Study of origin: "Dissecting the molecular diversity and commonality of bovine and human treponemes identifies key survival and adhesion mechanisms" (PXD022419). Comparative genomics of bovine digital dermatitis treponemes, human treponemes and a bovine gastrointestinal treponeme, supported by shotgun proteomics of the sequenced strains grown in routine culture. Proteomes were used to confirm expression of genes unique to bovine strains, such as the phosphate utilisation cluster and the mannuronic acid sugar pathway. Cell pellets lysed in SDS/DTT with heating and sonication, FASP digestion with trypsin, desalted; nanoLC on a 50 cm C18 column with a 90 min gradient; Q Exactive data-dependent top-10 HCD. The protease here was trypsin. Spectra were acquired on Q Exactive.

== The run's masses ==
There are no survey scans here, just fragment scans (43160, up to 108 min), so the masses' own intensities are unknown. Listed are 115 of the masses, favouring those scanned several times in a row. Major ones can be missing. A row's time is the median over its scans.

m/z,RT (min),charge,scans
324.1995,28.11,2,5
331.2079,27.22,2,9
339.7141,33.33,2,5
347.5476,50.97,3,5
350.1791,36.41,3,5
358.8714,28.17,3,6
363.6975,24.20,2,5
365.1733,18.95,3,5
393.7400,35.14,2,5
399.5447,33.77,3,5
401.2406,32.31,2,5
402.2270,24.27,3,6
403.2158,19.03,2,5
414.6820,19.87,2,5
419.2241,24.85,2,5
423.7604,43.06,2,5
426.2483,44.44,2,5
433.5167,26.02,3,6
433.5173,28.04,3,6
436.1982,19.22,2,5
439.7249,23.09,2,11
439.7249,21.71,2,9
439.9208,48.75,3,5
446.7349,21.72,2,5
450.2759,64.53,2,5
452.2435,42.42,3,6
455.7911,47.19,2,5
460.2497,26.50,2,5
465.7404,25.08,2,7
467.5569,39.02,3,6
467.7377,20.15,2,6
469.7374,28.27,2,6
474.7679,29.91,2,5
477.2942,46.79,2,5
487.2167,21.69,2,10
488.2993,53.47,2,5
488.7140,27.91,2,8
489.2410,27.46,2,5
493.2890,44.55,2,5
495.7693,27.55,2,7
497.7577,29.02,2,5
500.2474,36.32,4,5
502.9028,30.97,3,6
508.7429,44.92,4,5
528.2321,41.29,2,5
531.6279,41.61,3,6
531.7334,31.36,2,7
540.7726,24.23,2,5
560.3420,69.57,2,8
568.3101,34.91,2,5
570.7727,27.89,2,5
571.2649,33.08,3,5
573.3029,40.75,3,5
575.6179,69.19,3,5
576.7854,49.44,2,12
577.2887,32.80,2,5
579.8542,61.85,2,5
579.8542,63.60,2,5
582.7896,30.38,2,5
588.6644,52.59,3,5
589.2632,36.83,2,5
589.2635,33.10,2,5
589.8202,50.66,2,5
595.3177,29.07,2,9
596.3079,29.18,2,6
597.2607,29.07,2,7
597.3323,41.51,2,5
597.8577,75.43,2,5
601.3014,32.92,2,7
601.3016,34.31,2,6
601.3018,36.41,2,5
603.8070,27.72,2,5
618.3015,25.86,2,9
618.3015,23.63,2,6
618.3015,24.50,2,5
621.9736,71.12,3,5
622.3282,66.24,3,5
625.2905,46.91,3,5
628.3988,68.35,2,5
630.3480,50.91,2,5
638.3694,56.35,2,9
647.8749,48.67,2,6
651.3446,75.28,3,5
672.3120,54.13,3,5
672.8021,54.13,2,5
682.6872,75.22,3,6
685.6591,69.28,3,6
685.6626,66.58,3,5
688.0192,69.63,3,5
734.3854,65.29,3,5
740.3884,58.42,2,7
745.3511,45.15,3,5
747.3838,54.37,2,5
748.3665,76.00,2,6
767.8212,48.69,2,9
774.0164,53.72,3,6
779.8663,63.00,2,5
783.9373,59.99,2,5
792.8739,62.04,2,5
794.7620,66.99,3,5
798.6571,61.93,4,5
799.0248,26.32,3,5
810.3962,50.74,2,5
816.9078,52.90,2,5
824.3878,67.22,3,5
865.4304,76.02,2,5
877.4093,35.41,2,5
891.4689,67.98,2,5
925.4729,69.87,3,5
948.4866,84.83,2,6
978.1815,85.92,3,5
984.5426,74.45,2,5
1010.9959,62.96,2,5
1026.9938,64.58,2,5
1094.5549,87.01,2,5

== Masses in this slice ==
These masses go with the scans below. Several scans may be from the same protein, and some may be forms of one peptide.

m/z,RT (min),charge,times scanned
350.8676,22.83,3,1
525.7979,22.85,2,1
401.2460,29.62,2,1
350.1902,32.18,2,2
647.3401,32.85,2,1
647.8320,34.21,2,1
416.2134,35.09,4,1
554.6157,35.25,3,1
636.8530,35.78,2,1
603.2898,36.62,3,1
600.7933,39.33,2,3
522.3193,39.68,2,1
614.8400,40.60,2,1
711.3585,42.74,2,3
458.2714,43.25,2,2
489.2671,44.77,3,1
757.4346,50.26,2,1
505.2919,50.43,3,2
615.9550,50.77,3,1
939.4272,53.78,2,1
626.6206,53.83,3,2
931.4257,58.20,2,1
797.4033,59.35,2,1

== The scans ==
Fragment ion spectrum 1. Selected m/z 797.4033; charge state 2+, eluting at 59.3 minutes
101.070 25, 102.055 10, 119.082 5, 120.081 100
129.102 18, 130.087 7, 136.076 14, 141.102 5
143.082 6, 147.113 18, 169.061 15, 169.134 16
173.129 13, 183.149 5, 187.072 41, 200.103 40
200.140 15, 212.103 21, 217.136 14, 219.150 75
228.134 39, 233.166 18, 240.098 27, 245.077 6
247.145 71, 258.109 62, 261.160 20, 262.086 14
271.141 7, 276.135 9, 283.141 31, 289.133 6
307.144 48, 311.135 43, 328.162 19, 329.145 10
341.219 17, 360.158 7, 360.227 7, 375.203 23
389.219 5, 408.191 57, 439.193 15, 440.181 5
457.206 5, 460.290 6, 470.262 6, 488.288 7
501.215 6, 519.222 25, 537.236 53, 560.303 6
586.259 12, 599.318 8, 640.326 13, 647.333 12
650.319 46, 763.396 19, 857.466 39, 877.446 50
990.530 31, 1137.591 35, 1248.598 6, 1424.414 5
Peptide call: EGAAQFLNIIETC[Carbamidomethyl]K (prob. 0.99)
From: Sodium/dicarboxylate symporter (TPE_0759, S5ZT12, Treponema pedis)
What each peak is:
immonium Q 101.070
a1 102.055
immonium F 120.081
y1-H2O 129.102
y1-NH3 130.087
internal-AA 143.082
y1 147.113
b2-H2O 169.061
b2 187.072
internal-AQ 200.103
internal-LN-CO 200.140
internal-LN 228.134
internal-FL-CO 233.166
b3-H2O 240.098
b3 258.109
internal-FL 261.160
internal-TC[Carbamidomethyl] 262.086
internal-AAQ 271.141
internal-QF 276.135
y2-H2O 289.133
y2 307.144
b4-H2O 311.135
internal-GAAQ 328.162
b4 329.145
internal-LNI 341.219
internal-FLN 375.203
internal-QFL 389.219
y3 408.191
b5-H2O 439.193
b5-NH3 440.181
b5 457.206
internal-NIIE 470.262
internal-FLNI 488.288
y4-H2O 519.222
y4 537.236
y9-H2O^2+ 560.303
b6-H2O 586.259
y5 650.319
y6 763.396
y7 877.446
y8 990.530
y9 1137.591

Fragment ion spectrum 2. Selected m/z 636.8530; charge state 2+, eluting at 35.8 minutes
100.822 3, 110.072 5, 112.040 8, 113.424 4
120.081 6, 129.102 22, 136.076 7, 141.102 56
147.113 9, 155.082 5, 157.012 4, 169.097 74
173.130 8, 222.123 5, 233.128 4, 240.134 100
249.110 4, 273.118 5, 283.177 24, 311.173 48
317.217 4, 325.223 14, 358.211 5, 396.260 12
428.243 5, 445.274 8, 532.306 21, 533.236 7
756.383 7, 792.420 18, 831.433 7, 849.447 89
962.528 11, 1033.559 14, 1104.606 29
Peptide call: APAAIGPYSQGIK (prob. 0.99)
From: Endoribonuclease L-PSP (TPE_0422, S5ZY40, Treponema pedis)
What each peak is:
y1-H2O 129.102
immonium Y 136.076
a2 141.102
y1 147.113
internal-GP 155.082
b2 169.097
b3-H2O 222.123
b3 240.134
internal-SQG 273.118
a4 283.177
b4 311.173
y3 317.217
y4-NH3 428.243
y4 445.274
y5 532.306
internal-PYSQG 533.236
y7 792.420
y8-H2O 831.433
y8 849.447
y9 962.528
y10 1033.559
y11 1104.606

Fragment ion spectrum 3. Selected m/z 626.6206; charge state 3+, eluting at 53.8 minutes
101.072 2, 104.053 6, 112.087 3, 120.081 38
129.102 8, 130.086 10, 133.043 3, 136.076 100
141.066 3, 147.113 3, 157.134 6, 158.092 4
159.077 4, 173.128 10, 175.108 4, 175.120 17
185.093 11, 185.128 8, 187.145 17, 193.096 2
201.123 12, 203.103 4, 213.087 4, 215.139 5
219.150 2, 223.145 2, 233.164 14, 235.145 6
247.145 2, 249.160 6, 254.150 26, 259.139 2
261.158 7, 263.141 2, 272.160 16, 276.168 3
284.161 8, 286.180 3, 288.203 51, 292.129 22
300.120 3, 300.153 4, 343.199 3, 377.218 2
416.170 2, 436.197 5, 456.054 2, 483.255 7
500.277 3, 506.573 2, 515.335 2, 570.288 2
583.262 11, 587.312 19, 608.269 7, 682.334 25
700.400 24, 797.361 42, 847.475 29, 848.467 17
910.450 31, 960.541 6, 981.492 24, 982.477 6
Peptide call: TTVFLSDMNNFAEM[Oxidation]NK (prob. 0.85)
From: Endoribonuclease L-PSP (TPE_0422, S5ZY40, Treponema pedis)
What each peak is:
immonium M 104.053
immonium F 120.081
y1-H2O 129.102
y1-NH3 130.086
y1 147.113
a2 175.108
b2-H2O 185.093
b2 203.103
y2 261.158
b3-H2O 284.161
y5 608.269
Likely also present: ASLALDVFC[Carbamidomethyl]TR/2 at m/z 626.82, with b2 159.077, y1 175.120, b3 272.160, y2 276.168, b4 343.199, y3 436.197, y4 583.262, y5 682.334, y6 797.361, y7 910.450

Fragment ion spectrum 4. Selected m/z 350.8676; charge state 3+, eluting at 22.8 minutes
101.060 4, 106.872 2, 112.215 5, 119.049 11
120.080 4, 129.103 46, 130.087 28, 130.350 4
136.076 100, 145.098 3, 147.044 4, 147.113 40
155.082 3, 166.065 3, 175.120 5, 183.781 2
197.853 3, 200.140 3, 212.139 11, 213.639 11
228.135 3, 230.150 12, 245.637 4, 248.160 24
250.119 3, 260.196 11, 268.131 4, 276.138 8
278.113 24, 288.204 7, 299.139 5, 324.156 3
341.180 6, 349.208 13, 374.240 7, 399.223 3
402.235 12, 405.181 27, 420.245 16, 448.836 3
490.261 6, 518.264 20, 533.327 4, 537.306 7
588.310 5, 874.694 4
Peptide call: M[Oxidation]KEIIATTK (prob. 0.99)
From: Endoribonuclease L-PSP (TPE_0422, S5ZY40, Treponema pedis)
What each peak is:
y1-H2O 129.103
y1-NH3 130.087
y1 147.113
b2-CH4SO 212.139
y2-H2O 230.150
y2 248.160
b2 276.138
b3-CH4SO 341.180
y3 349.208
y4-H2O 402.235
b3 405.181
y4 420.245
b4 518.264
y5 533.327

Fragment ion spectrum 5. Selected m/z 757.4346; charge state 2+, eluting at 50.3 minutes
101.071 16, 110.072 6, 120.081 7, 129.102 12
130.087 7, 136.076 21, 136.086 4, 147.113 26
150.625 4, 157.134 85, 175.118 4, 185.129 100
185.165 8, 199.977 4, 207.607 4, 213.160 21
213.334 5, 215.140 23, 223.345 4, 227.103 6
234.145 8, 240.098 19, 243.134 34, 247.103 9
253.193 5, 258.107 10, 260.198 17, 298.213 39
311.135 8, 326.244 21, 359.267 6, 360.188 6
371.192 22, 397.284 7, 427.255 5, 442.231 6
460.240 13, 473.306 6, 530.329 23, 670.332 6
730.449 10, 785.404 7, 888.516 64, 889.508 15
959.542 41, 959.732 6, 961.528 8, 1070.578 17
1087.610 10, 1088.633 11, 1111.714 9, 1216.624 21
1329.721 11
Peptide call: AILEQAGTSLGNVIK (prob. 0.99)
From: Endoribonuclease L-PSP (TPE_0422, S5ZY40, Treponema pedis)
What each peak is:
immonium Q 101.071
y1-H2O 129.102
y1-NH3 130.087
y1 147.113
a2 157.134
b2 185.129
internal-VI-CO 185.165
internal-VI 213.160
internal-LE-CO 215.140
internal-EQ-H2O 240.098
internal-LE 243.134
internal-EQ 258.107
y2 260.198
b3 298.213
y3 359.267
internal-LEQ 371.192
b4 427.255
internal-LEQA 442.231
y4 473.306
y5 530.329
y7 730.449
y9 888.516
y10 959.542
y11-NH3 1070.578
y11 1087.610

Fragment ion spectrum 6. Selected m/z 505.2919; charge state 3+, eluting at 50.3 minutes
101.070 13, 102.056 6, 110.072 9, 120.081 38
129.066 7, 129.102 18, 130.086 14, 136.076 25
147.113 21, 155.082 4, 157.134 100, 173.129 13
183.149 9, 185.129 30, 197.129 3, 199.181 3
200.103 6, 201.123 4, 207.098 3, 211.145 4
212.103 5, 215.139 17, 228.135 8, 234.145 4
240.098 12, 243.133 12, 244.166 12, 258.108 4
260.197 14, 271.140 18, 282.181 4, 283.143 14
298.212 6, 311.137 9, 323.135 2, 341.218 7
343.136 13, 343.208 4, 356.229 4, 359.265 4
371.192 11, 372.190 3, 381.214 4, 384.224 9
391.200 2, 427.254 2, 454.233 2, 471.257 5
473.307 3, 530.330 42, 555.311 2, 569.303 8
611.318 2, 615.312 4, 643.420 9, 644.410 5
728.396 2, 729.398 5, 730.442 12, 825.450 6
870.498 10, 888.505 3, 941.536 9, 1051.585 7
Same neutral mass as scan 5, at another charge and at about the same time. Recurring here: scan 5's b4, y1, y2, y3, y4, y5, y7 and y9.
Peptide call: AILEQAGTSLGNVIK (prob. 0.99)
From: Endoribonuclease L-PSP (TPE_0422, S5ZY40, Treponema pedis)
What each peak is:
immonium Q 101.070
immonium E 102.056
internal-AG 129.066
y1-H2O 129.102
y1-NH3 130.086
y1 147.113
a2 157.134
internal-SL-CO 173.129
b2 185.129
internal-QA 200.103
internal-SL 201.123
internal-LE-CO 215.139
internal-EQ-H2O 240.098
internal-LE 243.133
internal-EQ 258.108
y2 260.197
internal-GNV 271.140
b3 298.212
y3 359.265
internal-LEQ 371.192
internal-SLGN 372.190
internal-LGNV 384.224
b4 427.254
y4 473.307
y5 530.330
b5 555.311
y6 643.420
y7 730.442
y9-H2O 870.498
y9 888.505
y10-H2O 941.536

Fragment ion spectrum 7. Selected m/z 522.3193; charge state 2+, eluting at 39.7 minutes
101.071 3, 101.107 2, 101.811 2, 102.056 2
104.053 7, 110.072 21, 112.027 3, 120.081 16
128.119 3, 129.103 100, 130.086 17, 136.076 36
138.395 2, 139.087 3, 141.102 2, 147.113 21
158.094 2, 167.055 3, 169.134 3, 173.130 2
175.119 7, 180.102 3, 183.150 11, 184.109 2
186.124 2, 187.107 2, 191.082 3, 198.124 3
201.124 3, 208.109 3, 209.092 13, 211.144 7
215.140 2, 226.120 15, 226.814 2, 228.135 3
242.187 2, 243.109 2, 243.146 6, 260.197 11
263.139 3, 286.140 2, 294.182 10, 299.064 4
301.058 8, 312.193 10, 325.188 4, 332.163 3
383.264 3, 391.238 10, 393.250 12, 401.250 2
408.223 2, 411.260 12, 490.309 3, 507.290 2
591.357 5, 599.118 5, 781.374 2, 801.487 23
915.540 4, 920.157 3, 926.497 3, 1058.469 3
Peptide call: KNPITVMLK (prob. 0.99)
From: Sodium/dicarboxylate symporter (TPE_0759, S5ZT12, Treponema pedis)
What each peak is:
a1 101.107
immonium M 104.053
y1-H2O 129.103
y1-NH3 130.086
y1 147.113
b2-NH3 226.120
y2-H2O 242.187
b2 243.146
y2 260.197
internal-PIT-H2O 294.182
internal-PIT 312.193
internal-NPI 325.188
internal-TVM 332.163
y3 391.238
y7^2+ 401.250
internal-PITV 411.260
y4 490.309
y5 591.357
y7 801.487
y8 915.540

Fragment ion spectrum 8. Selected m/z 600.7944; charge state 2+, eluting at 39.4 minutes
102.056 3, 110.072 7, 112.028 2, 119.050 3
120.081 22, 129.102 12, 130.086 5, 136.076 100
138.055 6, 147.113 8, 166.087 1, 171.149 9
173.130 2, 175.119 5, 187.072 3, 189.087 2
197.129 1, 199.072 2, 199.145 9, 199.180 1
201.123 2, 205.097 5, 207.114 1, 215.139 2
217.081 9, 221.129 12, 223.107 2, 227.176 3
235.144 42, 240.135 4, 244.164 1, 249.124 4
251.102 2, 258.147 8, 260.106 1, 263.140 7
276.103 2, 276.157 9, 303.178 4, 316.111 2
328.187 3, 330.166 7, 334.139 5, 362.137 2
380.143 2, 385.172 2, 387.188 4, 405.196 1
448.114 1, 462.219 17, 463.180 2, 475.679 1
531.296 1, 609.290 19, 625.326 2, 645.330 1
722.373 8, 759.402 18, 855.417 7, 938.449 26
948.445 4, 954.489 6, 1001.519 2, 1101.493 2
Peptide call: VYSEIFGEEK (prob. 0.99)
From: Endoribonuclease L-PSP (TPE_0422, S5ZY40, Treponema pedis)
What each peak is:
immonium E 102.056
immonium F 120.081
y1-H2O 129.102
y1-NH3 130.086
immonium Y 136.076
y1 147.113
internal-GE 187.072
internal-SE-CO 189.087
internal-SE-H2O 199.072
internal-FG 205.097
internal-SE 217.081
internal-YS-CO 223.107
a2 235.144
internal-YS 251.102
y2-H2O 258.147
b2 263.140
y2 276.157
internal-SEI 330.166
internal-FGE 334.139
internal-YSE-H2O 362.137
internal-YSE 380.143
y3-H2O 387.188
y3 405.196
y4 462.219
internal-FGEE 463.180
y5 609.290
y6 722.373
y8 938.449

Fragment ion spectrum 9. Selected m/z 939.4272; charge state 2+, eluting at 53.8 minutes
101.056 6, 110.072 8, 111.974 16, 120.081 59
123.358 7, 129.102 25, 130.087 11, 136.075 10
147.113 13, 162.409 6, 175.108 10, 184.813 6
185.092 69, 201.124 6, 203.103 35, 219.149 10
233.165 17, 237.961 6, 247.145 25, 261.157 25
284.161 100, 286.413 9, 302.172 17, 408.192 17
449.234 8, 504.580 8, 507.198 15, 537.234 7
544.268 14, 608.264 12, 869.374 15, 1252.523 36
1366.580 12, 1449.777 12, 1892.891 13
The same neutral mass as scan 3, at another charge and at about the same time. The peaks in common include scan 3's b2, y1, y2 and y5.
Peptide call: TTVFLSDMNNFAEM[Oxidation]NK (prob. 0.99)
From: Endoribonuclease L-PSP (TPE_0422, S5ZY40, Treponema pedis)
What each peak is:
immonium F 120.081
y1-H2O 129.102
y1-NH3 130.087
y1 147.113
a2 175.108
b2-H2O 185.092
internal-TV 201.124
b2 203.103
internal-VF-CO 219.149
internal-VF 247.145
y2 261.157
b3-H2O 284.161
b3 302.172
y3 408.192
b4 449.234
y4 537.234
y5 608.264
y7 869.374
y11-CH4SO 1252.523

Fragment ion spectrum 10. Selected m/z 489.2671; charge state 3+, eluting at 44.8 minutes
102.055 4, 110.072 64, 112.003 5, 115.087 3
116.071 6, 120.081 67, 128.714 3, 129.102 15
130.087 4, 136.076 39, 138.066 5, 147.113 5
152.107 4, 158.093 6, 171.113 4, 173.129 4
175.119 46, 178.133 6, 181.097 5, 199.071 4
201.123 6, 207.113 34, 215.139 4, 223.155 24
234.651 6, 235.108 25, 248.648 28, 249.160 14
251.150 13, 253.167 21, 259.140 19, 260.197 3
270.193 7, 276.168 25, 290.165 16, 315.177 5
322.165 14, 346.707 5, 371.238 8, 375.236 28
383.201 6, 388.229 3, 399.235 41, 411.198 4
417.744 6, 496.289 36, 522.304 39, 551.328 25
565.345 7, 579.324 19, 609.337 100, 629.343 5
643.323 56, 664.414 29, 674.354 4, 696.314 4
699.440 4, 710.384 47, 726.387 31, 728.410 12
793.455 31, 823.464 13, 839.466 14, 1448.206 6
Peptide call: LREPM[Oxidation]LTSFVTR (prob. 0.99)
From: Sodium/dicarboxylate symporter (TPE_0759, S5ZT12, Treponema pedis)
What each peak is:
immonium E 102.055
immonium F 120.081
y1-NH3 158.093
internal-VT-CO 173.129
y1 175.119
internal-VT 201.123
internal-SF-CO 207.113
internal-LT 215.139
internal-SF 235.108
b4^2+ 248.648
b2-NH3 253.167
y2-NH3 259.140
b2 270.193
y2 276.168
b5^2+ 322.165
a3 371.238
y3 375.236
internal-REP 383.201
b3 399.235
b4 496.289
y4 522.304
b5-CH4SO 579.324
y5 609.337
b5 643.323
y6 710.384
b7-CH4SO 793.455
y7 823.464

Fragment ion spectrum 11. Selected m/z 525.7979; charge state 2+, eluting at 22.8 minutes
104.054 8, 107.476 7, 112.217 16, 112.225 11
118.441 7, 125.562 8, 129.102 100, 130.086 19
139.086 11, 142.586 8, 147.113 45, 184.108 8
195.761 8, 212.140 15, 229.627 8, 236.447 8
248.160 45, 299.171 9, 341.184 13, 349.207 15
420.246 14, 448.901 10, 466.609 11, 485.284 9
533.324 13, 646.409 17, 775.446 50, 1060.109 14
Same neutral mass as scan 4, in a different charge state and at about the same time. Recurring here: scan 4's y1, y2, y3, y4 and y5.
Peptide call: M[Oxidation]KEIIATTK (prob. 0.99)
From: Endoribonuclease L-PSP (TPE_0422, S5ZY40, Treponema pedis)
What each peak is:
immonium M 104.054
y1-H2O 129.102
y1-NH3 130.086
y1 147.113
b2-CH4SO 212.140
y2 248.160
y3 349.207
y4 420.246
y5 533.324
y6 646.409
y7 775.446

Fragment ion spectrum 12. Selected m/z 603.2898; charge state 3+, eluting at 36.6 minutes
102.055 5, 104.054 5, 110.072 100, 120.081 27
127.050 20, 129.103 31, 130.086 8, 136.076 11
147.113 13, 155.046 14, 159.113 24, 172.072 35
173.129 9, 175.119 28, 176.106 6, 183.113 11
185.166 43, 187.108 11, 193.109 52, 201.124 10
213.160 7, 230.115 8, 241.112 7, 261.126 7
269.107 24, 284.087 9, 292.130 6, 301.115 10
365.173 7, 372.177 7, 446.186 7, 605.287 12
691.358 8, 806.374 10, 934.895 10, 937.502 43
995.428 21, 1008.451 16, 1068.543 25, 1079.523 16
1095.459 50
Peptide call: GNELSVLSSDDEVC[Carbamidomethyl]KR (prob. 0.90)
From: PhoH-like protein (TPE_1829, S6A0Q5, Treponema pedis)
What each peak is:
immonium E 102.055
b2-NH3 155.046
b2 172.072
y1 175.119
b3-NH3 284.087
b3 301.115
y5 691.358
y6 806.374
y8 1008.451
y9 1095.459

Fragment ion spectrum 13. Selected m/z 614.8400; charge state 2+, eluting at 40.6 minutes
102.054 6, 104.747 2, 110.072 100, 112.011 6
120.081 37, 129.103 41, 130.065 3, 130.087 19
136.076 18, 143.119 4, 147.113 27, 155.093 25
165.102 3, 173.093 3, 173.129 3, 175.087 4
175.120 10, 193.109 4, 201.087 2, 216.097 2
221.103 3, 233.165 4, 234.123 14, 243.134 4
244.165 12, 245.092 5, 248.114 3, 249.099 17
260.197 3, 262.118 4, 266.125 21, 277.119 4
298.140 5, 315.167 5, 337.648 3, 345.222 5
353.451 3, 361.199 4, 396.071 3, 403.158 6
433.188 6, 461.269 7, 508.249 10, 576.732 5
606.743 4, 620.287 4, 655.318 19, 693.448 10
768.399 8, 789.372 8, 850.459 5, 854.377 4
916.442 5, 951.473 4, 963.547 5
Peptide call: HQLEFINSIK (prob. 0.99)
From: PhoH-like protein (TPE_1829, S6A0Q5, Treponema pedis)
What each peak is:
immonium E 102.054
immonium H 110.072
immonium F 120.081
y1-H2O 129.103
y1-NH3 130.087
y1 147.113
internal-LE 243.134
b2-H2O 248.114
b2-NH3 249.099
y2 260.197
b2 266.125
internal-EF 277.119
internal-INS 315.167
b3-H2O 361.199
y4 461.269
b4 508.249
b5 655.318
b6 768.399
y7 850.459
b8-H2O 951.473
y8 963.547

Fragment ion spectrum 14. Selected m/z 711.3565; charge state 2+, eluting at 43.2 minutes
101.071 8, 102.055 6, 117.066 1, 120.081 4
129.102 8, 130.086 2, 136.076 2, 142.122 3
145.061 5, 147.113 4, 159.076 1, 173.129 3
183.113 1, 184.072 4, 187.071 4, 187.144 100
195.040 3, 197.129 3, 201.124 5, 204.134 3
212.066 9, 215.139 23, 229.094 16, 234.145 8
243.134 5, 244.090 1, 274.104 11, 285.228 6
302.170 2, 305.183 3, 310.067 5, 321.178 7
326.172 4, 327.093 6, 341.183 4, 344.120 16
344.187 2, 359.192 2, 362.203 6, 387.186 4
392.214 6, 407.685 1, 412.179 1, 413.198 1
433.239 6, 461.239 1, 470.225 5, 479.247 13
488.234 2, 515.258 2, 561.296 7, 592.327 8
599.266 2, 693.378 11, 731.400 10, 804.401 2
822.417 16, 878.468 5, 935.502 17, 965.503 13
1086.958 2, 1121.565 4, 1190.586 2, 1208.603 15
Peptide call: NNDISFGLGAAGTGK (prob. 0.99)
From: PhoH-like protein (TPE_1829, S6A0Q5, Treponema pedis)
What each peak is:
immonium F 120.081
y1-H2O 129.102
y1-NH3 130.086
y1 147.113
y2 204.134
b2-NH3 212.066
b2 229.094
y3 305.183
b3-NH3 327.093
b3 344.120
y4-H2O 344.187
y4 362.203
y5 433.239
y7 561.296
y9 731.400
y10 878.468
y11 965.503
Likely also present: TLSGEIETLSASSK/2 at m/z 711.87, with b2 215.139, y2 234.145, b3 302.170, y3 321.178, b4 359.192, y4 392.214, y5 479.247, b5 488.234, y6 592.327, y7 693.378, y8 822.417, y9 935.502, y11 1121.565, y12 1208.603

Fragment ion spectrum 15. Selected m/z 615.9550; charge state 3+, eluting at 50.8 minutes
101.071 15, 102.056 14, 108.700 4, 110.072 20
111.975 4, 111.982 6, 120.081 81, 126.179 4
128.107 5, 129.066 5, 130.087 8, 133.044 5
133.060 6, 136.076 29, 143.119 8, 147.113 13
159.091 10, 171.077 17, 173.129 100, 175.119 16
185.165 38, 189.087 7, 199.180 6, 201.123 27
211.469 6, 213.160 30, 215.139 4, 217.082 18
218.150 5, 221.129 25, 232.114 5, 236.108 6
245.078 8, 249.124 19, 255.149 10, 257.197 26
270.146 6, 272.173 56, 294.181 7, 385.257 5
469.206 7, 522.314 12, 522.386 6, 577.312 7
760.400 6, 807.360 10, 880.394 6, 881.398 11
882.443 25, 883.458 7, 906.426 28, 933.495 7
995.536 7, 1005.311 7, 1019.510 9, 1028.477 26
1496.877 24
Peptide call: TDNDEFELSC[Carbamidomethyl]IHIPR (prob. 0.90)
From: PhoH-like protein (TPE_1829, S6A0Q5, Treponema pedis)
What each peak is:
immonium E 102.056
immonium H 110.072
immonium F 120.081
immonium C(cam) 133.044
y1 175.119
a2 189.087
b2 217.082
y2-NH3 255.149
y2 272.173
y3 385.257
y4 522.314
y8 995.536

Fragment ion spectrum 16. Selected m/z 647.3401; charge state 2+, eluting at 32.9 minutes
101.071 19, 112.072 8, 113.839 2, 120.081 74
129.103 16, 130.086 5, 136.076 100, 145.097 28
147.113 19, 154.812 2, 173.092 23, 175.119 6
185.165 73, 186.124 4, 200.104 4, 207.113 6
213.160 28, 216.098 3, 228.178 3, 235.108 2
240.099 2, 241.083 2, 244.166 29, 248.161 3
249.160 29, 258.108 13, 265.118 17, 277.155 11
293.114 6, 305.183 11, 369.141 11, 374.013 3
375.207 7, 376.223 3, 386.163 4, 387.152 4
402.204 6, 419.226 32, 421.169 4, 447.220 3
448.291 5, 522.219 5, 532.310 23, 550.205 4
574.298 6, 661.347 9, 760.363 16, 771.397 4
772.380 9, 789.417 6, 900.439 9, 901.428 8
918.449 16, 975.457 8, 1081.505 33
Peptide call: VLYEQEINGTK (prob. 0.99)
From: Uncharacterized protein (TPE_2619, S6A560, Treponema pedis)
What each peak is:
immonium Q 101.071
y1-H2O 129.103
y1-NH3 130.086
immonium Y 136.076
y1 147.113
a2 185.165
b2 213.160
internal-EQ-H2O 240.099
y2 248.161
internal-LY-CO 249.160
internal-EQ 258.108
internal-YE-CO 265.118
internal-LY 277.155
internal-YE 293.114
y3 305.183
internal-EQE-H2O 369.141
b3 376.223
internal-EQE 387.152
y4-NH3 402.204
y4 419.226
internal-YEQ 421.169
y5 532.310
y6 661.347
y7-H2O 771.397
y7-NH3 772.380
y7 789.417
y8-H2O 900.439
y8-NH3 901.428
y8 918.449
y9 1081.505

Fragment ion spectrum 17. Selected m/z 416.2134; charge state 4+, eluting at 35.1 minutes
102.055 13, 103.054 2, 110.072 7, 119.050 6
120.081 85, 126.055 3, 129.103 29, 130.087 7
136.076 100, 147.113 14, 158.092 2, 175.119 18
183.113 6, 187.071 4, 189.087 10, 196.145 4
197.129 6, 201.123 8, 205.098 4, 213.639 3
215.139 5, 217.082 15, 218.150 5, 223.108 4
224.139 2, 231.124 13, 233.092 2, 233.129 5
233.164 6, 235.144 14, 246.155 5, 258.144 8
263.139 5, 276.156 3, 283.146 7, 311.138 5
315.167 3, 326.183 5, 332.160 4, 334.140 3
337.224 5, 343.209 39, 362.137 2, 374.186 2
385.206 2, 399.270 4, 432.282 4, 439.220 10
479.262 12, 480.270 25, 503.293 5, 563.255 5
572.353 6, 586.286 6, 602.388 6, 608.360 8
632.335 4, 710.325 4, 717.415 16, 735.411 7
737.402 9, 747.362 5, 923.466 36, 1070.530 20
Against scan 8, the neutral mass is about 461.25 Da heavier. Recurring here: scan 8's b2. Moved by the same mass: that scan's y1 to 608.360 (y5 here), y2 to 737.402 (y6 here), y4 to 923.466 (y8 here), y5 to 1070.530 (y9 here).
Peptide call: VYSEIFGEEKHPAR (prob. 0.99)
From: Endoribonuclease L-PSP (TPE_0422, S5ZY40, Treponema pedis)
What each peak is:
immonium E 102.055
immonium H 110.072
immonium F 120.081
immonium Y 136.076
y1-NH3 158.092
y1 175.119
internal-GE 187.071
internal-SE-CO 189.087
internal-FG 205.098
internal-SE 217.082
a2 235.144
y2 246.155
internal-EK 258.144
b2 263.139
y3-NH3 326.183
b3-H2O 332.160
internal-FGE 334.140
y3 343.209
y4 480.270
y5 608.360
y6 737.402
y8 923.466
y9 1070.530

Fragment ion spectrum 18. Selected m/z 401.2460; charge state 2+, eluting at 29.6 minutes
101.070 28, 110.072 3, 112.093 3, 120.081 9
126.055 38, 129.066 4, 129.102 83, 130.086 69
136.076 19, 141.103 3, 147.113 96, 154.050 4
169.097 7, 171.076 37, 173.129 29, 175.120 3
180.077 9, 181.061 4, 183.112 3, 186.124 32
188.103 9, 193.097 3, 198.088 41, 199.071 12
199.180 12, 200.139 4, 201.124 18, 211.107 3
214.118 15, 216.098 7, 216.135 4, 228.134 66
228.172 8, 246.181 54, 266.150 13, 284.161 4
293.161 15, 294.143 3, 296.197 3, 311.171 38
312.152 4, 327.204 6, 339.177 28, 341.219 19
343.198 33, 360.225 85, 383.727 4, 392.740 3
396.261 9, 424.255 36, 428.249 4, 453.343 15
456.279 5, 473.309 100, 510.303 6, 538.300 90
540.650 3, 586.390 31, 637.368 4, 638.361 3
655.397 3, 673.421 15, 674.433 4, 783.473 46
Peptide call: QSLLNVK (prob. 0.99)
From: Endoribonuclease L-PSP (TPE_0422, S5ZY40, Treponema pedis)
What each peak is:
a1 101.070
y1-H2O 129.102
y1-NH3 130.086
y1 147.113
internal-SL-CO 173.129
internal-SL-H2O 183.112
internal-NV-CO 186.124
a2 188.103
b2-H2O 198.088
b2-NH3 199.071
internal-LN-CO 200.139
internal-SL 201.124
internal-NV 214.118
b2 216.098
internal-LN 228.134
y2-H2O 228.172
y2 246.181
b3-H2O 311.171
b3-NH3 312.152
internal-LNV 327.204
internal-LLN 341.219
y3-NH3 343.198
y3 360.225
b4-H2O 424.255
internal-SLLN 428.249
y4-NH3 456.279
y4 473.309
b5-H2O 538.300
y5 586.390
b6-H2O 637.368
y6 673.421

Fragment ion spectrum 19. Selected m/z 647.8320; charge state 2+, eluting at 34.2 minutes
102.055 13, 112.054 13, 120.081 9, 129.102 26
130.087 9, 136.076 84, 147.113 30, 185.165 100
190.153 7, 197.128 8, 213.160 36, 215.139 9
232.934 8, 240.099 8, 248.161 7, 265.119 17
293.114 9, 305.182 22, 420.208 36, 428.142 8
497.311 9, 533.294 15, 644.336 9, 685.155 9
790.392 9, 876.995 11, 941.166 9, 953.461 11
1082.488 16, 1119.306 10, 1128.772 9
Against scan 16, this peptide measures about 0.98 Da heavier. Shared peaks include that scan's b2, y1, y2 and y3. Moved by the same mass: that scan's y4 to 420.208, y5 to 533.294, y7 to 790.392.
Peptide call: VLYEQEIN[Deamidated]GTK (prob. 0.99)
From: Uncharacterized protein (TPE_2619, S6A560, Treponema pedis)
What each peak is:
immonium E 102.055
y1-H2O 129.102
y1-NH3 130.087
immonium Y 136.076
y1 147.113
a2 185.165
b2 213.160
y2 248.161
internal-YE-CO 265.119
internal-YE 293.114
y3 305.182
y4 420.208
y5 533.294
y7 790.392

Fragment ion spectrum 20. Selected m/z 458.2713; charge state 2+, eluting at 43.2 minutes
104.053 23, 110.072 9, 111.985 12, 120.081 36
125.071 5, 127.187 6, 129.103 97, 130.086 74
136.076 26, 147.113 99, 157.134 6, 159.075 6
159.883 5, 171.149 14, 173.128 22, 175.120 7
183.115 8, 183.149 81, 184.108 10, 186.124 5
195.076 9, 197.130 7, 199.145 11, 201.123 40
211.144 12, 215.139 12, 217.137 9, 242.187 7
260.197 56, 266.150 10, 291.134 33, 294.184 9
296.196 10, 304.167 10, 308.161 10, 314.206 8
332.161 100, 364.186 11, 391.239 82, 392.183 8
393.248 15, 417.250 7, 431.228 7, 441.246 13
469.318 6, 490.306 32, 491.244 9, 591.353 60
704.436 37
Against scan 7, this peptide measures about 128.10 Da lighter. The peaks in common include scan 7's y1, y2, y3, y4 and y5.
Peptide call: NPITVMLK (prob. 0.98)
From: Sodium/dicarboxylate symporter (TPE_0759, S5ZT12, Treponema pedis)
What each peak is:
immonium M 104.053
y1-H2O 129.103
y1-NH3 130.086
y1 147.113
internal-TV-CO 173.128
internal-TV-H2O 183.115
internal-PI-CO 183.149
a2 184.108
b2-NH3 195.076
internal-IT-H2O 197.130
internal-TV 201.123
internal-PI 211.144
internal-IT 215.139
y2-H2O 242.187
y2 260.197
internal-ITV-H2O 296.196
b3-NH3 308.161
internal-ITV 314.206
internal-TVM 332.161
y3 391.239
y4 490.306
y5 591.353
y6 704.436

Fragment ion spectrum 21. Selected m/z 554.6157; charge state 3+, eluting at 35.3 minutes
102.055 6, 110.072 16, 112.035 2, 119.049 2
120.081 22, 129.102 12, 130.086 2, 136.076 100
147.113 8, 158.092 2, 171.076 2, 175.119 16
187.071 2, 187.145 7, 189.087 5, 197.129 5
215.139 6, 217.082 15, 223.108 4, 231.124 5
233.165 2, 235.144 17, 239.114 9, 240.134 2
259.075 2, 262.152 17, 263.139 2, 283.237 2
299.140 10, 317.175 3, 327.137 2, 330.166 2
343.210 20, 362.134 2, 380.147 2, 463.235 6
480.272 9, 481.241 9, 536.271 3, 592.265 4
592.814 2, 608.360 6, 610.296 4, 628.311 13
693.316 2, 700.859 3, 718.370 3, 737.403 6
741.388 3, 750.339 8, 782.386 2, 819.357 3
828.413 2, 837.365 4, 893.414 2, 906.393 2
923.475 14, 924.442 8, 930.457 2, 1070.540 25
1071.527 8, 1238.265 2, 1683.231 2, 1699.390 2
The same neutral mass as scan 17, in a different charge state and at about the same time. The peaks in common include scan 17's b2, y1, y3, y4, y5, y6, y8 and y9.
Peptide call: VYSEIFGEEKHPAR (prob. 0.99)
From: Endoribonuclease L-PSP (TPE_0422, S5ZY40, Treponema pedis)
What each peak is:
immonium E 102.055
immonium H 110.072
immonium F 120.081
immonium Y 136.076
y1-NH3 158.092
y1 175.119
internal-GE 187.071
internal-SE-CO 189.087
internal-SE 217.082
a2 235.144
b2 263.139
internal-SEI 330.166
y3 343.210
internal-YSE-H2O 362.134
internal-YSE 380.147
y4-NH3 463.235
y4 480.272
y5 608.360
y6 737.403
y8 923.475
y9 1070.540
Likely also present: HTIEFLSSGTSQDSR/3 at m/z 555.60, with b2 239.114, y2 262.152, b4 481.241, y5 592.265, b5 628.311, y6 693.316, y7 750.339

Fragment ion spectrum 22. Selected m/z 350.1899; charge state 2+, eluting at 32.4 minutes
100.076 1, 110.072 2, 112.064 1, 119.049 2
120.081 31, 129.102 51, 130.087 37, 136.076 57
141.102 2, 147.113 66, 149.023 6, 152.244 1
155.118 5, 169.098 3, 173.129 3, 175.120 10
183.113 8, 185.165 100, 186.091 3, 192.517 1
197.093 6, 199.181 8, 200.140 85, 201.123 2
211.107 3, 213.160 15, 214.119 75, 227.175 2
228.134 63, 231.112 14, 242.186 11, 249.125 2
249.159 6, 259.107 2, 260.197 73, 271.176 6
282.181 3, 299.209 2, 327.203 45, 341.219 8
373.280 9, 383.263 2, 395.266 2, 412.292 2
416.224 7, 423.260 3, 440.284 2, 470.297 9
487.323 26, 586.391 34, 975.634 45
Peptide call: none found

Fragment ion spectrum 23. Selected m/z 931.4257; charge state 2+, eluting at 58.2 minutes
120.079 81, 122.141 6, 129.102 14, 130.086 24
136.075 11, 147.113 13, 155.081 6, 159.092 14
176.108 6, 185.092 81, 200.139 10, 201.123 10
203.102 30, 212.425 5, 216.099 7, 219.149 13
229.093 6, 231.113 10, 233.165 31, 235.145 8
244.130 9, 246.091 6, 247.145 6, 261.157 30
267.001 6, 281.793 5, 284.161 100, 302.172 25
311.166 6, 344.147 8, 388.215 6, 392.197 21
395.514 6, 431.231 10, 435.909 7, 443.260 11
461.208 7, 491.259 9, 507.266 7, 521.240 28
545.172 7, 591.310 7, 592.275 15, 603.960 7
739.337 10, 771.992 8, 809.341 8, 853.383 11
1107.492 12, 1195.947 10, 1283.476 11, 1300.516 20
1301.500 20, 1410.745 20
Relative to scan 9, the neutral mass is about 16.00 Da lighter. Shared peaks include that scan's b2, b3, y1 and y2. Moved by the same mass: scan 9's y3 to 392.197, y4 to 521.240, y5 to 592.275, y7 to 853.383.
Peptide call: TTVFLSDMNNFAEMNK (prob. 0.99)
From: Endoribonuclease L-PSP (TPE_0422, S5ZY40, Treponema pedis)
What each peak is:
immonium F 120.079
y1-H2O 129.102
y1-NH3 130.086
y1 147.113
b2-H2O 185.092
internal-TV 201.123
b2 203.102
internal-VF-CO 219.149
internal-NN 229.093
y2-NH3 244.130
internal-MN 246.091
internal-VF 247.145
y2 261.157
b3-H2O 284.161
b3 302.172
y3 392.197
b4-H2O 431.231
y4 521.240
y5 592.275
y6 739.337
y7 853.383
y11 1300.516

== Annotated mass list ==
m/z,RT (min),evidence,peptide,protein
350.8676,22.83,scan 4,M[Oxidation]KEIIATTK,Endoribonuclease L-PSP (S5ZY40)
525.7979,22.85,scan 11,M[Oxidation]KEIIATTK,Endoribonuclease L-PSP (S5ZY40)
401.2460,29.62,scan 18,QSLLNVK,Endoribonuclease L-PSP (S5ZY40)
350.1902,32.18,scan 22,unlabelled,-
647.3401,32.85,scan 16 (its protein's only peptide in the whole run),VLYEQEINGTK,Uncharacterized protein (S6A560) (rests on one peptide)
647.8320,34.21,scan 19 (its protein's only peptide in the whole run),VLYEQEIN[Deamidated]GTK,Uncharacterized protein (S6A560) (rests on one peptide)
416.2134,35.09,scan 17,VYSEIFGEEKHPAR,Endoribonuclease L-PSP (S5ZY40)
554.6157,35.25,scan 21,VYSEIFGEEKHPAR,Endoribonuclease L-PSP (S5ZY40)
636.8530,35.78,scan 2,APAAIGPYSQGIK,Endoribonuclease L-PSP (S5ZY40)
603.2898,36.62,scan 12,GNELSVLSSDDEVC[Carbamidomethyl]KR,PhoH-like protein (S6A0Q5)
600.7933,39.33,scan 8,VYSEIFGEEK,Endoribonuclease L-PSP (S5ZY40)
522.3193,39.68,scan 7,KNPITVMLK,Sodium/dicarboxylate symporter (S5ZT12)
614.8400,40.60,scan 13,HQLEFINSIK,PhoH-like protein (S6A0Q5)
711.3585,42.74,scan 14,NNDISFGLGAAGTGK,PhoH-like protein (S6A0Q5)
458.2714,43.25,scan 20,NPITVMLK,Sodium/dicarboxylate symporter (S5ZT12)
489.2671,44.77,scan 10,LREPM[Oxidation]LTSFVTR,Sodium/dicarboxylate symporter (S5ZT12)
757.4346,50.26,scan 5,AILEQAGTSLGNVIK,Endoribonuclease L-PSP (S5ZY40)
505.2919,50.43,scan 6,AILEQAGTSLGNVIK,Endoribonuclease L-PSP (S5ZY40)
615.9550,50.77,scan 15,TDNDEFELSC[Carbamidomethyl]IHIPR,PhoH-like protein (S6A0Q5)
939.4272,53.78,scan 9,TTVFLSDMNNFAEM[Oxidation]NK,Endoribonuclease L-PSP (S5ZY40)
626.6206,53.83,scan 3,TTVFLSDMNNFAEM[Oxidation]NK,Endoribonuclease L-PSP (S5ZY40)
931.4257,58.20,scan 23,TTVFLSDMNNFAEMNK,Endoribonuclease L-PSP (S5ZY40)
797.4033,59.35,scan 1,EGAAQFLNIIETC[Carbamidomethyl]K,Sodium/dicarboxylate symporter (S5ZT12)

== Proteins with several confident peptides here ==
- Scans 1, 7, 10 and 20: 4 peptides of Sodium/dicarboxylate symporter (TPE_0759, S5ZT12, Treponema pedis). These scans cover residues 191-204 and 270-290 of its 440 residues.
- Scans 2, 3, 4, 5, 6, 8, 9, 11, 17, 18, 21 and 23: 7 peptides of Endoribonuclease L-PSP (TPE_0422, S5ZY40, Treponema pedis). These scans cover residues 1-22 and 52-103 of its 125 residues.
- Scans 12, 13, 14 and 15: 4 peptides of PhoH-like protein (TPE_1829, S6A0Q5, Treponema pedis). These scans cover residues 41-56, 90-104 and 115-139 of its 320 residues.